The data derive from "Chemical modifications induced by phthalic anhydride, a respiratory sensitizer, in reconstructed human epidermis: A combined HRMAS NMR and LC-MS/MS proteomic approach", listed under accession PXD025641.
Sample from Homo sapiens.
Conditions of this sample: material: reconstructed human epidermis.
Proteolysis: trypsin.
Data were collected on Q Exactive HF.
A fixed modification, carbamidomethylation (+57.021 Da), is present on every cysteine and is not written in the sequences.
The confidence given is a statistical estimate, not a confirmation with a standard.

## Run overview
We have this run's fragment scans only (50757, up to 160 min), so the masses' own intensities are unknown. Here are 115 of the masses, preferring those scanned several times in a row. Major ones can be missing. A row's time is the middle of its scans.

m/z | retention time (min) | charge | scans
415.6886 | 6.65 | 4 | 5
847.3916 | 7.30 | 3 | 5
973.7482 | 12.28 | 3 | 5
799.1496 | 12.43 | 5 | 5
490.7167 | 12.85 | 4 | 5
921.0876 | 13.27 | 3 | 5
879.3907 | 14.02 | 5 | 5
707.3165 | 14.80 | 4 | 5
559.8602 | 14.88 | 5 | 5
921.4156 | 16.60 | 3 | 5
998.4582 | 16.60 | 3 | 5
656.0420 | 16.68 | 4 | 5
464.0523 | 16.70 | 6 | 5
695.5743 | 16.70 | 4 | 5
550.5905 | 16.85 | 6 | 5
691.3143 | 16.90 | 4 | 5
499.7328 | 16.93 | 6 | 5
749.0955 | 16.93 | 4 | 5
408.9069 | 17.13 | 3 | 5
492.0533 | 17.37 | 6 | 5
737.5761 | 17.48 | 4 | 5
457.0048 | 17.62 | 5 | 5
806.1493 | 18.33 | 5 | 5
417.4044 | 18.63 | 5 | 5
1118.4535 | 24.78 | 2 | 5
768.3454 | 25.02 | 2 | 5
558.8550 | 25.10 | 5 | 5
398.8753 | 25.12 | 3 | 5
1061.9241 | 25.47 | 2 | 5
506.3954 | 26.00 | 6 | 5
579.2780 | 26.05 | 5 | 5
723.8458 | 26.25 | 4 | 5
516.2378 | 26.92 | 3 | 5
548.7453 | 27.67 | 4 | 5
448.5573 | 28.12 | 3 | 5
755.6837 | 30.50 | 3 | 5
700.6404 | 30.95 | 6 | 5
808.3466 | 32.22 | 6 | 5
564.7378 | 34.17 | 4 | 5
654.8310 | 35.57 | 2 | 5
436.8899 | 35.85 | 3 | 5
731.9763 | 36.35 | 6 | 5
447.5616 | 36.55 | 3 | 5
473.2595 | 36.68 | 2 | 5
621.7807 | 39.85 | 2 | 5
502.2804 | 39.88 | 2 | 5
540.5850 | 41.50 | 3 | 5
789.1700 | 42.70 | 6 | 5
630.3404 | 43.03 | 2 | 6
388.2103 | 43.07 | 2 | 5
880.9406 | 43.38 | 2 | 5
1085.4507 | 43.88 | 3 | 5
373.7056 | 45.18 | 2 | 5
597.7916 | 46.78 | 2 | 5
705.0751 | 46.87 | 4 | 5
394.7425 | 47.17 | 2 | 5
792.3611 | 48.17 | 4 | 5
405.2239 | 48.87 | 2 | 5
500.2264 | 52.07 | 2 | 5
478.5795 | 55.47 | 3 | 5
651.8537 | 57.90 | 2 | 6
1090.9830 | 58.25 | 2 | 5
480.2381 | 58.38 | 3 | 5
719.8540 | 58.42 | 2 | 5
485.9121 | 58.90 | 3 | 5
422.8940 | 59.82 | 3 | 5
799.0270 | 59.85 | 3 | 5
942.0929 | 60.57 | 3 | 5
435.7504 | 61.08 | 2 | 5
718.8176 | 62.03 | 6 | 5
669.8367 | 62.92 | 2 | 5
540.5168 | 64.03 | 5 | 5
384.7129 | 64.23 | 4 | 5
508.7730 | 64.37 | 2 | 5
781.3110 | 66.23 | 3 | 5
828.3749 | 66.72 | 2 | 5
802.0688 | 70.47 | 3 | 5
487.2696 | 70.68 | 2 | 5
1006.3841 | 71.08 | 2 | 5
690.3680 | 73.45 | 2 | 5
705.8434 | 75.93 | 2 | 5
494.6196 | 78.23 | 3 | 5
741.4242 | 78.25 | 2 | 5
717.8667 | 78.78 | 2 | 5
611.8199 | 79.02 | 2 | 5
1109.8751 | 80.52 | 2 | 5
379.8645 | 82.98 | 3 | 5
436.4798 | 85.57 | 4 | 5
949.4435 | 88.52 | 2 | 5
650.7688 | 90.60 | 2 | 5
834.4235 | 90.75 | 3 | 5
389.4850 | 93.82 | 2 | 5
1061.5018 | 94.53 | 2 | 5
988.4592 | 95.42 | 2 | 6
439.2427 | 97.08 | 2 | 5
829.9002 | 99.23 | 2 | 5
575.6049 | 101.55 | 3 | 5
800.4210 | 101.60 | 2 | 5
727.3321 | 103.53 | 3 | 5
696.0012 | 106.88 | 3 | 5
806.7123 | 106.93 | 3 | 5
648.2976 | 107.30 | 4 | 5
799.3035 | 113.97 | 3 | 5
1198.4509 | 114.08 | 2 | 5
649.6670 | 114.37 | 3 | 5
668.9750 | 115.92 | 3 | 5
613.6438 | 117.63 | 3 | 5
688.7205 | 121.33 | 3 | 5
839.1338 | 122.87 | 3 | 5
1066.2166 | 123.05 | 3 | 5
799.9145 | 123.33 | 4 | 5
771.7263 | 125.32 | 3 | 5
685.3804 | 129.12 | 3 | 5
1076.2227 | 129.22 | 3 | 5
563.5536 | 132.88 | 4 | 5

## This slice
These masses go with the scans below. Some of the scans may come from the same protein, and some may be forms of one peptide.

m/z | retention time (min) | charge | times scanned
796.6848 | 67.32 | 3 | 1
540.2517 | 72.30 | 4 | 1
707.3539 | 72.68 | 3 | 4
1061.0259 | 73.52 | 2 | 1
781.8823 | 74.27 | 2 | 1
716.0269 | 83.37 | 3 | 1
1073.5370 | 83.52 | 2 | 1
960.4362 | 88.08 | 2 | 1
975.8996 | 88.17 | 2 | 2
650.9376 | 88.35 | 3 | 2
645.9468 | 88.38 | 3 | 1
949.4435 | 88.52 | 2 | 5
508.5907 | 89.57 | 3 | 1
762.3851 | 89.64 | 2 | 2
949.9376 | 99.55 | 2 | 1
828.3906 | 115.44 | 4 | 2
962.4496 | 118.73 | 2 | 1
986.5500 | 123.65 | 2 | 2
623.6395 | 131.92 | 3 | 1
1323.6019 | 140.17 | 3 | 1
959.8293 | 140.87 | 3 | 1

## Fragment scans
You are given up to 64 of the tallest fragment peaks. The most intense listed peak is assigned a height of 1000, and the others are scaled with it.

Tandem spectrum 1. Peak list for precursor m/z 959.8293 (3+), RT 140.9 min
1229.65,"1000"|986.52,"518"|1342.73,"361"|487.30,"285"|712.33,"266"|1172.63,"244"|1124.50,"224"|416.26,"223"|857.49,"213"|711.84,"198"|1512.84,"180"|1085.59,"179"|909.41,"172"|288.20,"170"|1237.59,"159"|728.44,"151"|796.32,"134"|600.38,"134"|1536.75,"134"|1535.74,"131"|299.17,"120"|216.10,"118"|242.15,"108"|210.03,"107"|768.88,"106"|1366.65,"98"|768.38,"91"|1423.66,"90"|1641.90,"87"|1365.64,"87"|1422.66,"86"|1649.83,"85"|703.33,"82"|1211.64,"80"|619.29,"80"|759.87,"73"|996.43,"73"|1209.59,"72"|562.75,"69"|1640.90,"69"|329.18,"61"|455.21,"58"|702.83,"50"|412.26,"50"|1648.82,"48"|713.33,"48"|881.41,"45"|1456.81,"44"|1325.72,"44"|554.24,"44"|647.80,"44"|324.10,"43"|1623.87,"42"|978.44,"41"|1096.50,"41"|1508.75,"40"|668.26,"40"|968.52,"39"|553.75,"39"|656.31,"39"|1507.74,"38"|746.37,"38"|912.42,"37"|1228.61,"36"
Leading candidate: GRYCMQLSQIQGLIGSVEEQLAQLR, 99%
Peak identities:
internal SQ	216.10
internal QL	242.15
y2	288.20
internal IQG	299.17
internal YC	324.10
internal QLS	329.18
internal IQGL	412.26
y3	416.26
b7++	455.21
y4	487.30
b9-H2O++	553.75
b9-NH3++	554.24
b9++	562.75
y5	600.38
b10++	619.29
b5	668.26
b12-H2O++	702.83
b12-NH3++	703.33
b12++	711.84
b12++ iso1	712.33
y6	728.44
b13-NH3++	759.87
b13++	768.38
b13++ iso1	768.88
b6	796.32
y7	857.49
a7	881.41
b7	909.41
y8-H2O	968.52
y8	986.52
b8	996.43
y9	1085.59
a9	1096.50
b9	1124.50
y10	1172.63
a10	1209.59
y11-H2O	1211.64
y11	1229.65
b10	1237.59
y12	1342.73
b11	1365.64
b11 iso1	1366.65
b12	1422.66
b12 iso1	1423.66
a13	1507.74
a13 iso1	1508.75
y14	1512.84
b13	1535.74
b13 iso1	1536.75
y15-NH3	1623.87
y15	1640.90
y15 iso1	1641.90
b14	1648.82
b14 iso1	1649.83

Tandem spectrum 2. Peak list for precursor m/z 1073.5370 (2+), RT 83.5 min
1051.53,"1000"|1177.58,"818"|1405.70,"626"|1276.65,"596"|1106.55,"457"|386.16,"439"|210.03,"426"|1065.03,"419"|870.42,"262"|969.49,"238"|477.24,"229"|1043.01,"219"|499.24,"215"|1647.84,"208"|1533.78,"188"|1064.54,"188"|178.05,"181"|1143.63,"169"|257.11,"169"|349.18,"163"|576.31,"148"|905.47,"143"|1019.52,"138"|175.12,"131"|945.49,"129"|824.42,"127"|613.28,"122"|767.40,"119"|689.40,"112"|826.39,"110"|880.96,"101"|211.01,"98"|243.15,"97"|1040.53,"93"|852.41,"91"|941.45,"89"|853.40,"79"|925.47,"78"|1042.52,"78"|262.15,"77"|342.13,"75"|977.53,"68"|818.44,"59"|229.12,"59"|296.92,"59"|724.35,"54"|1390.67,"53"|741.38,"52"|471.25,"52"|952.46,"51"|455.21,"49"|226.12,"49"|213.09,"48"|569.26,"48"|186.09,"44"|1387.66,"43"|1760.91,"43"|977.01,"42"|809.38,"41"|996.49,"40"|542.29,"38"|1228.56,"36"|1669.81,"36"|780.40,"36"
Leading candidate: (+26)-TEELNKEVASNSELVQSSR, 90%
Peak identities:
y1	175.12
a2	229.12
internal NK	243.15
b2	257.11
y2	262.15
y3	349.18
b3	386.16
a4	471.25
y4	477.24
b4	499.24
y5	576.31
b5	613.28
y6	689.40
b6-NH3	724.35
b6	741.38
y14++	767.40
y7	818.44
y15++	824.42
b7-H2O	852.41
b7-NH3	853.40
b7	870.42
y16++	880.96
y8	905.47
y17++	945.49
b8-NH3	952.46
b8	969.49
y9	1019.52
b9	1040.53
precursor-H2O++	1064.54
precursor-NH3++	1065.03
y10	1106.55
y11	1177.58
y12	1276.65
y13	1405.70
y14	1533.78
y15	1647.84
y16	1760.91

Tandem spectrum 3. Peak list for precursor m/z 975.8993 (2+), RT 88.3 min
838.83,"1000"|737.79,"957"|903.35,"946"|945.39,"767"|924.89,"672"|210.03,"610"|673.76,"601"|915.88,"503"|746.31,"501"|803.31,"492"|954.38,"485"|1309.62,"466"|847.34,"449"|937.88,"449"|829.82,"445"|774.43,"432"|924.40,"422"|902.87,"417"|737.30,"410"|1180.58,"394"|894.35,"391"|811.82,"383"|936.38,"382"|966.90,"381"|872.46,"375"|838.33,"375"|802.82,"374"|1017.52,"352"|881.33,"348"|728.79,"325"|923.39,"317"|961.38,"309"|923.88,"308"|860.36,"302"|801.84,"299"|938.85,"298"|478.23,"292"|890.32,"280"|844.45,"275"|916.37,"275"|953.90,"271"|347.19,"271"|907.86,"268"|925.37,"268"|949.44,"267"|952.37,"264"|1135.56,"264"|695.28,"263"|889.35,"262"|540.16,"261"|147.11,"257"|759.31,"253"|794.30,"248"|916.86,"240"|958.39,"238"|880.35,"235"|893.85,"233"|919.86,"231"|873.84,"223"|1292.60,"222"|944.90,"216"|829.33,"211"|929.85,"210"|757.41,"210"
Leading candidate: unidentified

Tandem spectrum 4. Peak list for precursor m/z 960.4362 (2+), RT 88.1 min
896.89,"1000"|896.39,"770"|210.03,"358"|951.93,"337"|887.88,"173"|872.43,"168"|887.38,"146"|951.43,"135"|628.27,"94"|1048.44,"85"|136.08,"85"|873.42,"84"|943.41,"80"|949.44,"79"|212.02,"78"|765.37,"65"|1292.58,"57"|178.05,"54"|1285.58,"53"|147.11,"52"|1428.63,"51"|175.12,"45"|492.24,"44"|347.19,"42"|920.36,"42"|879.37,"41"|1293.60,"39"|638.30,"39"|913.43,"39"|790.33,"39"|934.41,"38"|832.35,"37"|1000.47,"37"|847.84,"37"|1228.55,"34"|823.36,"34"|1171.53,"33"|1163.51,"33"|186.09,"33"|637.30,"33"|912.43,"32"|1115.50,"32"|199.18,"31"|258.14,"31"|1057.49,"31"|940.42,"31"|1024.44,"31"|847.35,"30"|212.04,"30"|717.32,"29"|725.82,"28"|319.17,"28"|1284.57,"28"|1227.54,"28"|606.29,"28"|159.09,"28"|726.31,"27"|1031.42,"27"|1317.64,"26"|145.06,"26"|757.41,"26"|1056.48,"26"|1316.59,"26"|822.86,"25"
Leading candidate: ILNEMRDQYEQMAEK plus a sodium ion in place of a proton (+21.982 Da), site not determined, 90%
Peak identities:
imm(Y)	136.08
y1	147.11
a2	199.18
y2-H2O	258.14
y3	347.19
y5	606.29
y11++	725.82
b6	757.41
y12++	790.33
b13++	822.86
b13++ iso1	823.36
y13++	847.35
y13++ iso1	847.84
b7	872.43
b14++	887.38
b14++ iso1	887.88
precursor-H2O++	951.43
precursor-NH3++	951.93
y8-NH3	1031.42
y8	1048.44

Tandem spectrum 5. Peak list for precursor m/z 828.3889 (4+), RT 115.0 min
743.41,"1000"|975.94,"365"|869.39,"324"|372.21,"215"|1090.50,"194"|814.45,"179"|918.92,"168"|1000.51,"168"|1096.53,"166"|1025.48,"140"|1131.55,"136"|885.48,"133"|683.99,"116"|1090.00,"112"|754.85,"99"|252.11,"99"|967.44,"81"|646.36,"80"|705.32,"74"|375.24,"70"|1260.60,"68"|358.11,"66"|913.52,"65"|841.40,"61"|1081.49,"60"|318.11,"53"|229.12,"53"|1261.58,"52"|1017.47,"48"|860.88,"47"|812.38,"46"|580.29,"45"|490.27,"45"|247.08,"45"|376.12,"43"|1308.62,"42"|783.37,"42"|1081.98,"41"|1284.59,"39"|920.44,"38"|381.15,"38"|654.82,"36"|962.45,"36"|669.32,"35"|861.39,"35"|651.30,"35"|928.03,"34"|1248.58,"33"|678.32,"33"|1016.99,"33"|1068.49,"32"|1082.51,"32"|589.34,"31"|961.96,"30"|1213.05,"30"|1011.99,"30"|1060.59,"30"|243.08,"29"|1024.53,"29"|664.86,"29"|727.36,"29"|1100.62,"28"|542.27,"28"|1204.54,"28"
Leading candidate: NHEEEMNALRGQVGGDVNVEMDAAPGVDLSR isolated at M+1, 90%
Peak identities:
internal VE	229.12
internal MD	247.08
b2	252.11
internal MDA	318.11
internal EMD-H2O	358.11
y7++	372.21
y3	375.24
internal EMD	376.12
b3	381.15
y4	490.27
y5	589.34
y6	646.36
b19+++	683.99
b12++	705.32
y7	743.41
b13++	754.85
b14++	783.37
y8	814.45
b16-NH3++	860.88
b16++	869.39
y9	885.48
b17++	918.92
b18-NH3++	967.44
b18++	975.94
y10	1000.51
b19++	1025.48
b20-NH3++	1081.49
b20++	1090.00
b20++ iso1	1090.50
y11	1131.55
b22-NH3++	1204.54
b22++	1213.05
y12	1260.60

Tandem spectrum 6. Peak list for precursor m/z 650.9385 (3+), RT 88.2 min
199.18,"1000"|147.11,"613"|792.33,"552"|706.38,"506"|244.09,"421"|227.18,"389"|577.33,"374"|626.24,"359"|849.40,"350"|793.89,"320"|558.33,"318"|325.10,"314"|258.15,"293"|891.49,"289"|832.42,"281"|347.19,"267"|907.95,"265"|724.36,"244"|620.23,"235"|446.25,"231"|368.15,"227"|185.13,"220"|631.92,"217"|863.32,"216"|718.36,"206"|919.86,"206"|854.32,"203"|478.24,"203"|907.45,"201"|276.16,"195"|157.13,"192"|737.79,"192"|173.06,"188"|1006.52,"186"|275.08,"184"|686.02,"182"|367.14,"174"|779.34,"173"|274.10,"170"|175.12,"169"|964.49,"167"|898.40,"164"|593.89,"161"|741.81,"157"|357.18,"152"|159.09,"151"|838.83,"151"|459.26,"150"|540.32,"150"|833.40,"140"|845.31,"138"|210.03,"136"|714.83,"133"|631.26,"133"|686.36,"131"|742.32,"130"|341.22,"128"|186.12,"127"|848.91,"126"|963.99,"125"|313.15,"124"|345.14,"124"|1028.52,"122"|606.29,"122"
Relative to scan 4, the neutral mass is about 30.94 Da heavier. Shared peaks include scan 4's y1, y3 and y5.
Leading candidate: ILNEMRDQYEQMAEK + an iron(III) ion in place of three protons (+52.911 Da) (site open), 90%
Peak identities:
y1	147.11
a2	199.18
b2	227.18
y2-H2O	258.15
y2	276.16
b3	341.22
y3	347.19
y4	478.24
y5	606.29
y13-NH3++	854.32
y7	898.40

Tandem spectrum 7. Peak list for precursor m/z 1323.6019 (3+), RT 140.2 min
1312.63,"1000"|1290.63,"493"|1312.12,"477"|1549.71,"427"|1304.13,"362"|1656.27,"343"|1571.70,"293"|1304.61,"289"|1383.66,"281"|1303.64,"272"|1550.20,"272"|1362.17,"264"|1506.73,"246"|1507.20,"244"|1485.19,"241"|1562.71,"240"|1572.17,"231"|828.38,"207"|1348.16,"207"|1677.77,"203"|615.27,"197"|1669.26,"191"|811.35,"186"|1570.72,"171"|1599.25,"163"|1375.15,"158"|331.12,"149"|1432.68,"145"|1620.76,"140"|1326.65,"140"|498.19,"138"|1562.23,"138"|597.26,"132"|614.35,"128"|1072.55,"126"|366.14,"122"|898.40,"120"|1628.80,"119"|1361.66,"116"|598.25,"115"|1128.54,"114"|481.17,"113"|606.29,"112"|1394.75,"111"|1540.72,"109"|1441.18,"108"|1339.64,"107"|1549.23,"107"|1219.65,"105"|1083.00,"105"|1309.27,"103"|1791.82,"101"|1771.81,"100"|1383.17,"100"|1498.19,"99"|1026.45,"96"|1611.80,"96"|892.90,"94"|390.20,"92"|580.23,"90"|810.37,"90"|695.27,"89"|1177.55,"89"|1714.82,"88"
Leading candidate: GQTGGDVNVEMDAAPGVDLSRILN(deam)EMRDQYEQMAEK isolated at M+1, 55%; another sequence or form, 45%
Peak identities:
internal TGGD	331.12
b6-H2O	498.19
b7-H2O	597.26
b7-NH3	598.25
y5	606.29
b7	615.27
b9-H2O	810.37
b9-NH3	811.35
b9	828.38
y7	898.40
y8	1026.45
b22-H2O++	1083.00
y22++	1312.12
y22++ iso1	1312.63
y24++	1383.17
y24++ iso1	1383.66
y27++	1570.72

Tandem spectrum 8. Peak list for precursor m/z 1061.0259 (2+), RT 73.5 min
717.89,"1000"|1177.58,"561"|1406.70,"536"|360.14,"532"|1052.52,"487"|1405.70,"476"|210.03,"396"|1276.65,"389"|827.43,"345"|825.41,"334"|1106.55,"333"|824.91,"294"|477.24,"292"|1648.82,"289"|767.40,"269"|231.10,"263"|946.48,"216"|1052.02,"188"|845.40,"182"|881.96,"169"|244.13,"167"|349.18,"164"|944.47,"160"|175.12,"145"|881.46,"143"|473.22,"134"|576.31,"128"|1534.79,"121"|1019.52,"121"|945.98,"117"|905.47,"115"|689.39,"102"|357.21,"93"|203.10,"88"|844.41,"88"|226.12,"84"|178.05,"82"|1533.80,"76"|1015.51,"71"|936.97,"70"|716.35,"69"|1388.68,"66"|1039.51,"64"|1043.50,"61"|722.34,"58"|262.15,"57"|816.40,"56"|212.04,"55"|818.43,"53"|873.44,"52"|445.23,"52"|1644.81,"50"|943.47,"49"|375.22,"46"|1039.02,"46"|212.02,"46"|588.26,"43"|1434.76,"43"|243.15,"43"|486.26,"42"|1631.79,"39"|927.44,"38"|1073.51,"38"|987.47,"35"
Relative to scan 2, the neutral mass is about 25.02 Da lighter. The peaks in common include that scan's y8, y9, y10, y11, y12, y13, y14 and y14++. Moved by the same mass: scan 2's b5 to 588.26, b6 to 716.35, b7 to 845.40, b8 to 944.47, b9 to 1015.51.
Leading candidate: TEELN(deam)KEVASNSELVQSSR, 90%
Peak identities:
y1	175.12
a2	203.10
b2	231.10
internal N(deam)K	244.13
y2	262.15
y3	349.18
internal LN(deam)K	357.21
b3	360.14
a4	445.23
b4	473.22
y4	477.24
internal ELN(deam)K	486.26
y5	576.31
b5	588.26
y6	689.39
b6	716.35
y14++	767.40
y15-NH3++	816.40
y7	818.43
y15++	824.91
y15++ iso1	825.41
b7	845.40
y16++	881.46
y16++ iso1	881.96
y8	905.47
b8-NH3	927.44
y17-H2O++	936.97
b8	944.47
y17++	945.98
y17++ iso1	946.48
b9	1015.51
y9	1019.52
precursor-H2O++	1052.02
precursor-NH3++	1052.52
y10	1106.55
y11	1177.58
y12	1276.65
y13-NH3	1388.68
y13	1405.70
y13 iso1	1406.70
y14	1533.80
y14 iso1	1534.79
y15-NH3	1631.79
b15	1644.81
y15	1648.82

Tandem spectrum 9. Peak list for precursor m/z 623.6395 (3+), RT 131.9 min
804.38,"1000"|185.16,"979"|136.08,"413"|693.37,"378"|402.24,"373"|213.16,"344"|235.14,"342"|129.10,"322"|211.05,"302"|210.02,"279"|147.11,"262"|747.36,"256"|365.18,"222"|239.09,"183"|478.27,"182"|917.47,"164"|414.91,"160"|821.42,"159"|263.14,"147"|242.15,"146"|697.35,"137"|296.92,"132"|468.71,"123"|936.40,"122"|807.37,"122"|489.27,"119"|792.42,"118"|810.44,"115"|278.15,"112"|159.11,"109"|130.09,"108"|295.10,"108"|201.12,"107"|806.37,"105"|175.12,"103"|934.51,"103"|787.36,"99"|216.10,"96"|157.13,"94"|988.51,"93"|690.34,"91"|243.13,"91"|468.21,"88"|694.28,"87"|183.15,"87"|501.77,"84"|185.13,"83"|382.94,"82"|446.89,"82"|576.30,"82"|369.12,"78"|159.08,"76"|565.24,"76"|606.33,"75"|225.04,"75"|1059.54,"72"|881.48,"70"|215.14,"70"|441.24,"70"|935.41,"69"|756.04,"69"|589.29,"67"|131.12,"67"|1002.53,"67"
Leading candidate: VLQGLEIELQSQLSMK with an iron(III) ion in place of three protons (+52.911 Da) (unlocalised), 90%
Peak identities:
y1-H2O	129.10
y1-NH3	130.09
y1	147.11
a2	185.16
internal LS	201.12
b2	213.16
internal IE-CO	215.14
internal QS	216.10
internal LQ	242.15
internal IE	243.13
y2	278.15
y3	365.18
y4	478.27
y5-NH3	589.29
y5	606.33
y6	693.37
y7-NH3	804.38
b7	806.37
y7	821.42
y8-NH3	917.47
y8	934.51
b8	935.41

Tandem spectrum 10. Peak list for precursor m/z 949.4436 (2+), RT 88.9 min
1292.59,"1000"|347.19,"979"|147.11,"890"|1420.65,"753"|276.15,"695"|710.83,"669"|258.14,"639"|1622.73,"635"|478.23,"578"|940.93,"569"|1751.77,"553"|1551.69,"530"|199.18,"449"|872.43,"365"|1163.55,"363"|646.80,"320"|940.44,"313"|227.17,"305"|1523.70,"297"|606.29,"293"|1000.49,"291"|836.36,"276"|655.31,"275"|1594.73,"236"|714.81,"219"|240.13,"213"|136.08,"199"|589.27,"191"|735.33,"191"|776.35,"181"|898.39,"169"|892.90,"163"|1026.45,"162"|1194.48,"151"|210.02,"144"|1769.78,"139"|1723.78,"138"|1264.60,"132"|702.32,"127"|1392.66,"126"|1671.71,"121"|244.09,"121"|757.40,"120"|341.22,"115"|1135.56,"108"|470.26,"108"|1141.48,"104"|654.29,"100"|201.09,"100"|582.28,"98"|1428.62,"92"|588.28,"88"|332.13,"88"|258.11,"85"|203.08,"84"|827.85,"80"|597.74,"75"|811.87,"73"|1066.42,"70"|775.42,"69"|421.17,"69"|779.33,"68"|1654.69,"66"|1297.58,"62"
Compared with scan 4, the neutral mass is about 21.99 Da lighter. Shared peaks include scan 4's b6, b7, y1, y3 and y5. Moved by the same mass, divided by the ion's charge: that scan's b13++ to 811.87, y8 to 1026.45, y11++ to 714.81, y12++ to 779.33, y13++ to 836.36.
Leading candidate: ILNEMRDQYEQMAEK, 99%
Peak identities:
imm(Y)	136.08
y1	147.11
a2	199.18
internal AE	201.09
internal MA	203.08
b2	227.17
internal NE	244.09
internal EQ	258.11
y2-H2O	258.14
y2	276.15
internal MAE	332.13
b3	341.22
y3	347.19
internal QYE	421.17
b4	470.26
y4	478.23
b9++	582.28
y5-H2O	588.28
y5-NH3	589.27
y5	606.29
b10++	646.80
b11-NH3++	702.32
b11++	710.83
y11++	714.81
y6	735.33
b6	757.40
b12++	776.35
y12++	779.33
b13++	811.87
y13-NH3++	827.85
y13++	836.36
b7	872.43
y14++	892.90
y7	898.39
precursor-H2O++	940.44
precursor-NH3++	940.93
b8	1000.49
y8	1026.45
a9	1135.56
y9	1141.48
b9	1163.55
a10	1264.60
b10	1292.59
y10	1297.58
a11	1392.66
b11	1420.65
y11	1428.62
a12	1523.70
b12	1551.69
a13	1594.73
b13	1622.73
y13-NH3	1654.69
y13	1671.71
a14	1723.78
b14	1751.77

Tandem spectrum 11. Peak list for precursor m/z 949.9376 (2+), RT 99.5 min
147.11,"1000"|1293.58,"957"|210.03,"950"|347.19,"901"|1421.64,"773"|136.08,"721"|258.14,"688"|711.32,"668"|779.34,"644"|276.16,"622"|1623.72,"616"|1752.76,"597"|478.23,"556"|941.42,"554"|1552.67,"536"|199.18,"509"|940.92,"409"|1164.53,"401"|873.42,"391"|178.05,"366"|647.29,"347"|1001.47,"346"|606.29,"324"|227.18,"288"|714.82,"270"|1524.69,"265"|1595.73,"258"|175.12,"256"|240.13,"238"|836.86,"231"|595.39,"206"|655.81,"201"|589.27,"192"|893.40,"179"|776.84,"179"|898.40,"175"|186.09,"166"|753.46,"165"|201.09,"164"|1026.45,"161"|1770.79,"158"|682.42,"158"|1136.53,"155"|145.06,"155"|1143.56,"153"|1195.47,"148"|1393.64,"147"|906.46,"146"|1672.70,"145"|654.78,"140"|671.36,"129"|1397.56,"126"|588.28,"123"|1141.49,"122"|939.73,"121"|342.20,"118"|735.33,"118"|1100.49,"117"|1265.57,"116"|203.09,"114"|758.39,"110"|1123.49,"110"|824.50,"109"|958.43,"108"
Against scan 10, the neutral mass is about 0.99 Da heavier. Recurring here: scan 10's y4, y5, y6, y7, y8, y9, y11++ and y12++. Shifted by that mass: scan 10's b3 to 342.20, b6 to 758.39, b7 to 873.42, b8 to 1001.47, b9 to 1164.53.
Leading candidate: ILN(deam)EMRDQYEQMAEK, 99%
Peak identities:
imm(Y)	136.08
y1	147.11
a2	199.18
internal AE	201.09
internal MA	203.09
b2	227.18
y2-H2O	258.14
y2	276.16
b3	342.20
y3	347.19
y4	478.23
y5-H2O	588.28
y5-NH3	589.27
y5	606.29
b10++	647.29
b11++	711.32
y11++	714.82
y6	735.33
b6	758.39
b12++	776.84
y12++	779.34
y13++	836.86
b7	873.42
y14++	893.40
y7	898.40
precursor-H2O++	940.92
precursor-NH3++	941.42
b8	1001.47
y8	1026.45
y9	1141.49
b9	1164.53
b10	1293.58
a11	1393.64
b11	1421.64
a12	1524.69
b12	1552.67
a13	1595.73
b13	1623.72
y13	1672.70
b14	1752.76

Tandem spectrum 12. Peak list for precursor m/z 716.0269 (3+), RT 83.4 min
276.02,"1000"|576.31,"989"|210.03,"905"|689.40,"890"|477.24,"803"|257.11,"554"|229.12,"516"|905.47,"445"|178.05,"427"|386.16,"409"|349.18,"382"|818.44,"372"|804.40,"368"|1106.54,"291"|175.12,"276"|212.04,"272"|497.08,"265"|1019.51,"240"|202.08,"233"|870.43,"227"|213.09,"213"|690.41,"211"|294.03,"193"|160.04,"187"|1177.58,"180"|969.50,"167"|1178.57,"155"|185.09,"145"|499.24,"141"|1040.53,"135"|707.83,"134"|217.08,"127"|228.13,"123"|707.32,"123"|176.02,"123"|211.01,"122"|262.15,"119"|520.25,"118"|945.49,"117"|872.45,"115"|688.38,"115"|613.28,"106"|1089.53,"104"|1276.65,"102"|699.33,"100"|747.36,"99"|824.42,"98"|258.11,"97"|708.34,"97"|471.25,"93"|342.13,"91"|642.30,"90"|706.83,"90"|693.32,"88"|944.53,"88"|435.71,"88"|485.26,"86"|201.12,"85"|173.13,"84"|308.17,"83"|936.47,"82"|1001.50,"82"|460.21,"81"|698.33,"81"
The same neutral mass as scan 2, at another charge and at about the same time. Shared peaks include scan 2's y6, y7, y8, y9, y10, y11, y12 and y15++.
Leading candidate: (+26)-TEELNKEVASNSELVQSSR, 85%; another sequence or form, 15%
Peak identities:
y1	175.12
internal SN	202.08
internal SE	217.08
internal LN	228.13
a2	229.12
b2	257.11
y2	262.15
y3	349.18
b3	386.16
b7++	435.71
y4-NH3	460.21
a4	471.25
y4	477.24
b4	499.24
y5	576.31
b5	613.28
y6	689.40
y7	818.44
y15++	824.42
b7	870.43
y16-NH3++	872.45
y8	905.47
b8	969.50
y9-H2O	1001.50
y9	1019.51
b9	1040.53
y10	1106.54
y11	1177.58
y12	1276.65

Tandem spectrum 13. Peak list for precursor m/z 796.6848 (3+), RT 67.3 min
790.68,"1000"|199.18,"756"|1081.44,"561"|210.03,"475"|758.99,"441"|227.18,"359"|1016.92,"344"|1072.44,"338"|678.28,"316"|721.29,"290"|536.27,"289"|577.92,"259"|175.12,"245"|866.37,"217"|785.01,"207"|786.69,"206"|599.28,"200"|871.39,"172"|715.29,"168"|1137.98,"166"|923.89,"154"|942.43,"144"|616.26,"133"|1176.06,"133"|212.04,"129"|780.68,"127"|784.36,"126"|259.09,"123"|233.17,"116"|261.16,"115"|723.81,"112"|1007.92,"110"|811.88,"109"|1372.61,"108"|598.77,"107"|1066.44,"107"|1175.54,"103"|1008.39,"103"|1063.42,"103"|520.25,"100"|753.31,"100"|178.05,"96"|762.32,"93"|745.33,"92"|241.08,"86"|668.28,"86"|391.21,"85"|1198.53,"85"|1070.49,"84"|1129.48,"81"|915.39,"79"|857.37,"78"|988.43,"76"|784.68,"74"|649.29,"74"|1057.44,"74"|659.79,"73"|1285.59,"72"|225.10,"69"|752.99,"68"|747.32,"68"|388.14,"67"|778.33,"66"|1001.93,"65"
Leading candidate: LLEGEDAHLSSQQASGQSYSSR with a potassium ion in place of a proton (+37.956 Da); the site is not settled, 90%
Peak identities:
y1	175.12
a2	199.18
b2	227.18
y5	599.28
b12++	659.79
y13-NH3++	678.28
b13-NH3++	715.29
y20+++	721.29
b13++	723.81
y21+++	758.99
y7	784.36
precursor-H2O+++	790.68
y15++	811.88
y8	871.39
y17-NH3++	915.39
y17++	923.89
y9	942.43
y18++	988.43
y19-H2O++	1007.92
y19-NH3++	1008.39
y19++	1016.92
y10	1070.49
y20-H2O++	1072.44
y20++	1081.44
y21-NH3++	1129.48
y21++	1137.98
y11	1198.53
y12	1285.59
y13	1372.61

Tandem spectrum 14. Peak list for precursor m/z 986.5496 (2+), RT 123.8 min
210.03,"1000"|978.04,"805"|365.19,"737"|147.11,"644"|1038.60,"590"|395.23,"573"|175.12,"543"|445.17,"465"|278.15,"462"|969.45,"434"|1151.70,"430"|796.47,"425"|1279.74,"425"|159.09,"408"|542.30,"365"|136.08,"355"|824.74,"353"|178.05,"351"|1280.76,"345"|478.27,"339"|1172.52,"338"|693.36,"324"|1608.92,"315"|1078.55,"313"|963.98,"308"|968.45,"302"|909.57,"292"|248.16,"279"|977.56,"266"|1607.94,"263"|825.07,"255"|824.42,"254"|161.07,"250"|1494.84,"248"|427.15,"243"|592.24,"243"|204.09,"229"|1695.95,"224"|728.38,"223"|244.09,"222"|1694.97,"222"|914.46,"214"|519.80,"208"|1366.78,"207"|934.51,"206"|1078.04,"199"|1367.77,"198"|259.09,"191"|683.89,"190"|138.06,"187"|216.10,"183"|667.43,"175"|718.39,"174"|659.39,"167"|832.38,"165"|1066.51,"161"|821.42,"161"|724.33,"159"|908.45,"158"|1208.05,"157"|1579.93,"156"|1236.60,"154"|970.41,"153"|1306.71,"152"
Relative to scan 9, this peptide measures about 103.19 Da heavier. The peaks in common include that scan's y1, y2, y3, y4, y6, y7 and y8. Moved by the same mass: scan 9's b7 to 909.57 (b8 here), b8 to 1038.60 (b9 here).
Leading candidate: RVLQGLEIELQSQLSMK, 99%
Peak identities:
y1	147.11
y2	278.15
y3	365.19
y4	478.27
b9++	519.80
b6	667.43
b12++	683.89
y6	693.36
b7	796.47
y7	821.42
b8	909.57
y8	934.51
precursor-H2O++	977.56
precursor-NH3++	978.04
b9	1038.60
b10	1151.70
b11	1279.74
b12	1366.78
b13	1494.84
a14	1579.93
b14	1607.94
b15	1694.97

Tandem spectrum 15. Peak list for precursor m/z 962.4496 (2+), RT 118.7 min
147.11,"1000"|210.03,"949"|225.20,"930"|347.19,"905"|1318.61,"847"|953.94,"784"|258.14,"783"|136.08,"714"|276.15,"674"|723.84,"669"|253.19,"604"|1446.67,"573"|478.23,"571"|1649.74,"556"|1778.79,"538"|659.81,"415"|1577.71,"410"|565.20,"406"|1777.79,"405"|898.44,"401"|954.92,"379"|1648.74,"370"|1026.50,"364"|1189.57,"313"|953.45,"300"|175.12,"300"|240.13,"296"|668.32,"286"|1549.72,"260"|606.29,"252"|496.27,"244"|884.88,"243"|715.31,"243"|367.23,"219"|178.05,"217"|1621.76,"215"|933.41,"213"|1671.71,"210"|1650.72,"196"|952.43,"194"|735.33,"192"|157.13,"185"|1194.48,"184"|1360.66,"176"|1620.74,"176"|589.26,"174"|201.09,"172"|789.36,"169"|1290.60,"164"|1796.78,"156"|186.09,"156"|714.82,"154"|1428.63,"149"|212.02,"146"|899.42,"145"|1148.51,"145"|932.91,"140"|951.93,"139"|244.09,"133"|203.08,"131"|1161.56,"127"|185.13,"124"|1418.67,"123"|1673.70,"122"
Against scan 10, this peptide measures about 26.01 Da heavier. Shared peaks include that scan's y2, y3, y4, y5, y6, y11, y11++ and y13. Moved by the same mass: scan 10's b2 to 253.19, b3 to 367.23, b4 to 496.27, b7 to 898.44, b8 to 1026.50.
Leading candidate: (+26)-ILNEMRDQYEQMAEK, 75%; another sequence or form, 25%
Peak identities:
imm(Y)	136.08
y1	147.11
internal AE	201.09
internal MA	203.08
a2	225.20
internal NE	244.09
b2	253.19
y2-H2O	258.14
y2	276.15
y3	347.19
b3	367.23
y4	478.23
b4	496.27
y5-NH3	589.26
y5	606.29
b10++	659.81
y11++	714.82
y11++ iso1	715.31
b11++	723.84
y6	735.33
b12++	789.36
b7	898.44
precursor-H2O++	953.45
precursor-NH3++	953.94
b8	1026.50
b9	1189.57
b10	1318.61
a11	1418.67
y11	1428.63
b11	1446.67
b12	1577.71
b13	1648.74
b13 iso1	1649.74
y13	1671.71
b14	1777.79
b14 iso1	1778.79

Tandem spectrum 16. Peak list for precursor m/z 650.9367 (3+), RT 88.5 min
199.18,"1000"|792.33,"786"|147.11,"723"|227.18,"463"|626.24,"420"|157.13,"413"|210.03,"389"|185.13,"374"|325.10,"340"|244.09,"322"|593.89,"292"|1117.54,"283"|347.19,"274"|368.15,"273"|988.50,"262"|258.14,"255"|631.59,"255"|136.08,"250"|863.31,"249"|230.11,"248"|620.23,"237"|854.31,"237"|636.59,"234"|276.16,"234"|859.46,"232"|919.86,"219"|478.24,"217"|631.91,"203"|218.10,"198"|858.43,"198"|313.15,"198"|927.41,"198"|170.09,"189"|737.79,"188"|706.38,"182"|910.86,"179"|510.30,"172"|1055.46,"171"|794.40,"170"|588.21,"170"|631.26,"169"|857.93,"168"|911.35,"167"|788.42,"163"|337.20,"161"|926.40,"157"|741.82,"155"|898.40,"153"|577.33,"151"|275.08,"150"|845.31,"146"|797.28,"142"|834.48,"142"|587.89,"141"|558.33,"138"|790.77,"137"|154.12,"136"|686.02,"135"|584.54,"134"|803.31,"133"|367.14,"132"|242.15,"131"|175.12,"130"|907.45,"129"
Leading candidate: ILNEMRDQYEQMAEK plus an iron(III) ion in place of three protons (+52.911 Da), site not determined, 40%; another sequence or form, 60%
Peak identities:
imm(Y)	136.08
y1	147.11
a2	199.18
b2	227.18
y2-H2O	258.14
y2	276.16
y3	347.19
y4	478.24
y12-NH3++	797.28
y7	898.40

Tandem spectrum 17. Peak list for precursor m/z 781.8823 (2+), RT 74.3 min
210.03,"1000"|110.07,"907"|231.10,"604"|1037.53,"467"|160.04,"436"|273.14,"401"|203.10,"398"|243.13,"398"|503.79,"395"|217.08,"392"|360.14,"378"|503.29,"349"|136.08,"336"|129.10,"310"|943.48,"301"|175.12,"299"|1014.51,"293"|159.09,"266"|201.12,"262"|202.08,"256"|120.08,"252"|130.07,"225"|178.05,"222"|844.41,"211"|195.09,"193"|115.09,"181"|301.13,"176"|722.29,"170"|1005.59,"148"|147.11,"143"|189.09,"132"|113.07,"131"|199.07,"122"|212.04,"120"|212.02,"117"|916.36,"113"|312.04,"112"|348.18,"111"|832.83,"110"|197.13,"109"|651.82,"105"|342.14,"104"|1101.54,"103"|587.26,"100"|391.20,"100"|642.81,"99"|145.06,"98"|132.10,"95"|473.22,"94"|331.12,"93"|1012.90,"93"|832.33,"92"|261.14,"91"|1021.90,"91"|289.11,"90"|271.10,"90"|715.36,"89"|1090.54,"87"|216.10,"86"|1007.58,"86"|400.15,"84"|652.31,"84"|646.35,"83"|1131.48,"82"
Compared with scan 8, this peptide measures about 558.29 Da lighter. The peaks in common include scan 8's b2, b3 and b4. Shifted by that mass: that scan's y15 to 1090.54 (y10 here).
Leading candidate: TEELNKEVASNSEL, 99%
Peak identities:
y1	132.10
a2	203.10
b2	231.10
y2-H2O	243.13
y2	261.14
internal SNS-H2O	271.10
internal SNS	289.11
internal NSE	331.12
y3	348.18
b3	360.14
b4	473.22
b5	587.26
b12-H2O++	642.81
b12++	651.82
b6	715.36
b7	844.41
b8	943.48
b9	1014.51
y10	1090.54
b10	1101.54

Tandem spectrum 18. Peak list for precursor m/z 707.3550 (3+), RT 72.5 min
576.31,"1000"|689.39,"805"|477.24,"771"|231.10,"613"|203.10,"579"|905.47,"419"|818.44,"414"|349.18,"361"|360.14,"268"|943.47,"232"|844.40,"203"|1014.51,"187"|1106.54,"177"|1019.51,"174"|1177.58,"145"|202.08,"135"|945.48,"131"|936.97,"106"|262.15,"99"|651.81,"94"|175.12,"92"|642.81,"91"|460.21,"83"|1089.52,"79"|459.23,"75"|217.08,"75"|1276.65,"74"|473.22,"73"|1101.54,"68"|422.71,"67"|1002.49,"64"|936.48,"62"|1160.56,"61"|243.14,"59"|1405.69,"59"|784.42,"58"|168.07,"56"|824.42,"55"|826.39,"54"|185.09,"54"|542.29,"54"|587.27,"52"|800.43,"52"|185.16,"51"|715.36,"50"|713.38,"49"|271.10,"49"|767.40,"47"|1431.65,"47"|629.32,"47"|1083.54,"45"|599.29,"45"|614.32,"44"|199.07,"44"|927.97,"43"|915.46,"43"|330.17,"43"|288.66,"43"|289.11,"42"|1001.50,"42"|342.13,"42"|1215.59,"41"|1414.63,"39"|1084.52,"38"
Relative to scan 8, this peptide measures about 0.99 Da lighter. Shared peaks include that scan's y7, y8, y9, y10, y11, y12, y13 and y14++. Moved by the same mass: that scan's b5 to 587.27, b6 to 715.36, b7 to 844.40, b8 to 943.47, b9 to 1014.51.
Leading candidate: TEELNKEVASNSELVQSSR, 99%
Peak identities:
y1	175.12
internal SE-H2O	199.07
internal SN	202.08
a2	203.10
internal SE	217.08
b2	231.10
internal NK	243.14
y2	262.15
internal SNS-H2O	271.10
y5++	288.66
internal SNS	289.11
internal SEL	330.17
y3	349.18
b3	360.14
b7++	422.71
y4-H2O	459.23
y4-NH3	460.21
b4	473.22
y4	477.24
y5	576.31
b5	587.27
b11-H2O++	599.29
b12-H2O++	642.81
b12++	651.81
y6	689.39
b6	715.36
y14++	767.40
y7-H2O	800.43
y7	818.44
y15++	824.42
b7-H2O	826.39
b7	844.40
y8	905.47
y17-H2O++	936.48
y17-NH3++	936.97
b8	943.47
y17++	945.48
y9-H2O	1001.50
y9-NH3	1002.49
b9	1014.51
y9	1019.51
b10-H2O	1083.54
b10-NH3	1084.52
y10-NH3	1089.52
b10	1101.54
y10	1106.54
y11-NH3	1160.56
y11	1177.58
b11	1215.59
y12	1276.65
y13	1405.69
b13-NH3	1414.63
b13	1431.65

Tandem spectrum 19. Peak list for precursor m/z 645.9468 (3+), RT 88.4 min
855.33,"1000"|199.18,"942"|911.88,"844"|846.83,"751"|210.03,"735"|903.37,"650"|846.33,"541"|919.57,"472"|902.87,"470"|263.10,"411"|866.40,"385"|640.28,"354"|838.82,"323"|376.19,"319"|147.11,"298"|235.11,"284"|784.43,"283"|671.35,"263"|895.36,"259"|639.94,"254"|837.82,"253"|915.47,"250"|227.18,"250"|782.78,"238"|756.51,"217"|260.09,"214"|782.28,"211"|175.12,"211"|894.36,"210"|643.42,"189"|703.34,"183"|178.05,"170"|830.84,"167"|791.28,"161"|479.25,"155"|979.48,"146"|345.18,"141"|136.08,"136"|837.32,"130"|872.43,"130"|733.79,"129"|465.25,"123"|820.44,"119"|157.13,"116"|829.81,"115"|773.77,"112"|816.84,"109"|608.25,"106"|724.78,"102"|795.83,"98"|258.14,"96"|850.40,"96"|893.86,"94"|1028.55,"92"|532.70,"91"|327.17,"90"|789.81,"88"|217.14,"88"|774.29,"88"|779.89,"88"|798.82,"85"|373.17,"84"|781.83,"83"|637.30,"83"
Leading candidate: ILNEMRDQYEQMAEK with a calcium ion in place of two protons (+37.947 Da); the site is not settled, 35%; another sequence or form, 65%
Peak identities:
imm(Y)	136.08
y1	147.11
a2	199.18
b2	227.18
y2-H2O	258.14
y8++	532.70
y14+++	608.25
precursor-H2O+++	639.94
precursor-NH3+++	640.28
y11-H2O++	724.78
y11++	733.79
b13++	830.84
y13-H2O++	846.33
y13-NH3++	846.83
y13++	855.33
b7	872.43
b14++	895.36
y14-H2O++	902.87
y14-NH3++	903.37
y14++	911.88

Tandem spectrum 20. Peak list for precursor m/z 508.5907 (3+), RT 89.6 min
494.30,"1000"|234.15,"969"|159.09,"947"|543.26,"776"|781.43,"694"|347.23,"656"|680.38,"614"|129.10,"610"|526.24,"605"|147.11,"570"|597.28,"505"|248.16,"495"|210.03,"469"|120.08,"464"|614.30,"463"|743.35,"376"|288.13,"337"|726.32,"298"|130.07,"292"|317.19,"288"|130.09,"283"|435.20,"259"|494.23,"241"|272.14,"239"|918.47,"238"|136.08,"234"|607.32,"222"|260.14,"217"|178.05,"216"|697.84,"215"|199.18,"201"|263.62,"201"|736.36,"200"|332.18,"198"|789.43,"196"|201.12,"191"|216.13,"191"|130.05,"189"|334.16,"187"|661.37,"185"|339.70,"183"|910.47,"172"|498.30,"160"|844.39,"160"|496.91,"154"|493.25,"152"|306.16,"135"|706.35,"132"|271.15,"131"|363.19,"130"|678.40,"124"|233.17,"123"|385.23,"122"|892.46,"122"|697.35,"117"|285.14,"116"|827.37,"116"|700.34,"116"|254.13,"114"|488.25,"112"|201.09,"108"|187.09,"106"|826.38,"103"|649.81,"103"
Leading candidate: NRR(cit)DAETWFLSK, 98%
Peak identities:
imm(F)	120.08
y1-H2O	129.10
y1-NH3	130.09
y1	147.11
imm(W)	159.09
internal AE	201.09
internal LS	201.12
y2-H2O	216.13
y2	234.15
b2-NH3	254.13
internal TW-CO	260.14
b4-NH3++	263.62
b2	271.15
b4++	272.14
internal TW	288.13
internal WF-CO	306.16
y5-NH3++	332.18
internal WF	334.16
y3	347.23
internal TWF	435.20
y4	494.30
b4-NH3	526.24
b4	543.26
b5-NH3	597.28
b5	614.30
y5	680.38
b6-NH3	726.32
b6	743.35
y6	781.43
b7-H2O	826.38
b7-NH3	827.37
b7	844.39
y7-H2O	892.46
y7	910.47

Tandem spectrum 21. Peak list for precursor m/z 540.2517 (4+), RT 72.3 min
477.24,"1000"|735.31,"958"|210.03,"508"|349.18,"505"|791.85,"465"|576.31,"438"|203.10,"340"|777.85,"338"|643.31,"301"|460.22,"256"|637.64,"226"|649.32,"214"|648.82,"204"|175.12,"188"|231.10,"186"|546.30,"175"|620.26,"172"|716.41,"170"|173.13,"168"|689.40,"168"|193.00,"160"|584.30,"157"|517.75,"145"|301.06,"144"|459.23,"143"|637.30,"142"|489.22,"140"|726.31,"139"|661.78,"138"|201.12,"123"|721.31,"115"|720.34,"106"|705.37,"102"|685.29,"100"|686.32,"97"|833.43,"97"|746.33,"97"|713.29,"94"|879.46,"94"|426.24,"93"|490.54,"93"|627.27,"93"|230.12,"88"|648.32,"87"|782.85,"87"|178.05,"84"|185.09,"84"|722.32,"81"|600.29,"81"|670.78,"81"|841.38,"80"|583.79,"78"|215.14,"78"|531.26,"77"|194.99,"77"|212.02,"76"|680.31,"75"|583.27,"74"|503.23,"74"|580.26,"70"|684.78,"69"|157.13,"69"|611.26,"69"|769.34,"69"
Relative to scan 18, the neutral mass is about 37.93 Da heavier. Shared peaks include that scan's b2, y1, y3, y4, y5 and y6. Shifted by that mass, divided by the ion's charge: that scan's b12++ to 670.78.
Leading candidate: TEELNKEVASNSELVQSSR and a calcium ion in place of two protons (+37.947 Da), position not fixed by the fragments, 90%
Peak identities:
y1	175.12
a2	203.10
y4-H2O++	230.12
b2	231.10
y3	349.18
y4-H2O	459.23
y4-NH3	460.22
y4	477.24
y5	576.31
y16+++	600.29
b11++	627.27
y17+++	643.31
b12-H2O++	661.78
b12++	670.78
y18+++	686.32
y6	689.40
y13++	722.32
b13-H2O++	726.31
b13++	735.31
y14-NH3++	777.85
b14-H2O++	782.85
b14++	791.85
b15++	841.38

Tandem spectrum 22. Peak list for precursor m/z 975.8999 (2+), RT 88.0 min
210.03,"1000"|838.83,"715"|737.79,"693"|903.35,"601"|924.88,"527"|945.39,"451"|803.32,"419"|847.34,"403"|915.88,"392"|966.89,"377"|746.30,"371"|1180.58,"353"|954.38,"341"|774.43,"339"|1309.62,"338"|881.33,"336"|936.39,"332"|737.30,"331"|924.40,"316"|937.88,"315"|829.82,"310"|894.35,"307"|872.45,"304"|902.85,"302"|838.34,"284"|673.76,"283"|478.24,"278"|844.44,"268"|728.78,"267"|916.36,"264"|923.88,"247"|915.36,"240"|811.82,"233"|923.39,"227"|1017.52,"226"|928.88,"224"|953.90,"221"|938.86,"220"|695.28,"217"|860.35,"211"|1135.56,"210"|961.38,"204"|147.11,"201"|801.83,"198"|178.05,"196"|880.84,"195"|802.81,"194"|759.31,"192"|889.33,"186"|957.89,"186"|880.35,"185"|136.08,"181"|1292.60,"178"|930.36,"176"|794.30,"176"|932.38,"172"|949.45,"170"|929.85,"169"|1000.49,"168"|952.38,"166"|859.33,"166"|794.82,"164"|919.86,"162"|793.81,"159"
Leading candidate: none found

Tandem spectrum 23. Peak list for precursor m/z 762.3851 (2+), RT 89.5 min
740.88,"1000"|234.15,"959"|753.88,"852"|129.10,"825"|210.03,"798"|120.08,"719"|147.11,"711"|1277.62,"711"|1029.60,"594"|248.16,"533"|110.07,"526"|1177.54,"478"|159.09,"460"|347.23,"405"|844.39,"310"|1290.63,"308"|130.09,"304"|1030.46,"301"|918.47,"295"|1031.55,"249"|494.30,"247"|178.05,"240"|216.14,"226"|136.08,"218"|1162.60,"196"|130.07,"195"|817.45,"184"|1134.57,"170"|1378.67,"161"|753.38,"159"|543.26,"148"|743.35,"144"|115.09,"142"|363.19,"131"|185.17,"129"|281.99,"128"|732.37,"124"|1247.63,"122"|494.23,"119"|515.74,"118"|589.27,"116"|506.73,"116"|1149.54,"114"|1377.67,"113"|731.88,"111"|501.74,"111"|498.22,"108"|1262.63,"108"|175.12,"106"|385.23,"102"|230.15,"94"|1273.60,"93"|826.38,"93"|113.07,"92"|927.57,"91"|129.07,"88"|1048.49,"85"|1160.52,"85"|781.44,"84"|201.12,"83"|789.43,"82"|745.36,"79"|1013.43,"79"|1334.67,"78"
Same neutral mass as scan 20, at another charge and at about the same time. A modification may sit on another residue here, which would move the fragments between the two sites. Recurring here: that scan's b4, b6, b7, y1, y2, y3 and y4.
Leading candidate: NR(cit)RDAETWFLSK, 75%; NRR(cit)DAETWFLSK, 10%; another sequence or form, 15%
Peak identities under the best match:
imm(F)	120.08
y1-H2O	129.10
y1-NH3	130.09
y1	147.11
imm(W)	159.09
internal LS	201.12
y2-H2O	216.14
y2	234.15
y3	347.23
y4	494.30
b8-H2O++	506.73
b8++	515.74
b4	543.26
b9++	589.27
b6	743.35
precursor-H2O++	753.38
precursor-NH3++	753.88
b7-H2O	826.38
b7	844.39
a9	1149.54
b9-NH3	1160.52
b9	1177.54
a10	1262.63
b10-NH3	1273.60
b10	1290.63
b11	1377.67
b11 iso1	1378.67

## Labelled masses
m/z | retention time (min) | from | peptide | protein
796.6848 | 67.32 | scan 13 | LLEGEDAHLSSQQASGQSYSSR with a potassium ion in place of a proton (+37.956 Da) (unlocalised) | KRT16 (or a close relative)
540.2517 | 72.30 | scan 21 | TEELNKEVASNSELVQSSR + a calcium ion in place of two protons (+37.947 Da) (site open) | KRT16 (or a close relative)
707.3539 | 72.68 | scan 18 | TEELNKEVASNSELVQSSR | KRT16 (or a close relative)
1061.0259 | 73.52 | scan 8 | TEELN(deam)KEVASNSELVQSSR | KRT16 (or a close relative)
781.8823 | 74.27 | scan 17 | TEELNKEVASNSEL | KRT16 (or a close relative)
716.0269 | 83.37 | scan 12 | (+26)-TEELNKEVASNSELVQSSR | KRT16 (or a close relative)
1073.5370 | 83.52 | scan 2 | (+26)-TEELNKEVASNSELVQSSR | KRT16 (or a close relative)
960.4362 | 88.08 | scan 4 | ILNEMRDQYEQMAEK with a sodium ion in place of a proton (+21.982 Da); the site is not settled | KRT16 (or a close relative)
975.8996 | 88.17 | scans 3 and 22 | not assigned | -
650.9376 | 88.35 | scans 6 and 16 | ILNEMRDQYEQMAEK with an iron(III) ion in place of three protons (+52.911 Da) (unlocalised) | KRT16 (or a close relative)
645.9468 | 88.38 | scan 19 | ILNEMRDQYEQMAEK + a calcium ion in place of two protons (+37.947 Da) (site open) (only a guess) | KRT16 (or a close relative), if the peptide is right
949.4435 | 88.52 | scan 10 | ILNEMRDQYEQMAEK | KRT16 (or a close relative)
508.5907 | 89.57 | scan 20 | NRR(cit)DAETWFLSK | KRT16 (or a close relative)
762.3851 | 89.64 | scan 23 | NR(cit)RDAETWFLSK (site uncertain) | KRT16 (or a close relative)
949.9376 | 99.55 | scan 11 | ILN(deam)EMRDQYEQMAEK | KRT16 (or a close relative)
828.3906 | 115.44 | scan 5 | NHEEEMNALRGQVGGDVNVEMDAAPGVDLSR isolated at M+1 | KRT14 (or a close relative)
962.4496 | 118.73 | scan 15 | (+26)-ILNEMRDQYEQMAEK (uncertain) | KRT16 (or a close relative), if the peptide is right
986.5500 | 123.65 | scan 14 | RVLQGLEIELQSQLSMK | KRT16 (or a close relative)
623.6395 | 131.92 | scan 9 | VLQGLEIELQSQLSMK and an iron(III) ion in place of three protons (+52.911 Da), position not fixed by the fragments | KRT16 (or a close relative)
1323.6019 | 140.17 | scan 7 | GQTGGDVNVEMDAAPGVDLSRILN(deam)EMRDQYEQMAEK isolated at M+1 (uncertain) | KRT16 (or a close relative), if the peptide is right
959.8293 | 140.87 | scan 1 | GRYCMQLSQIQGLIGSVEEQLAQLR | KRT16 (or a close relative)

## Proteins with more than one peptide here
- Scans 1, 2, 4, 6, 8, 9, 10, 11, 12, 13, 14, 17, 18, 20, 21 and 23: 8 peptides of Keratin, type I cytoskeletal 16 (KRT16, P08779). These scans cover residues 285-330, 338-354, 366-390 and 420-441 of its 473 residues. Scans 7, 15, 16 and 19 may belong here too.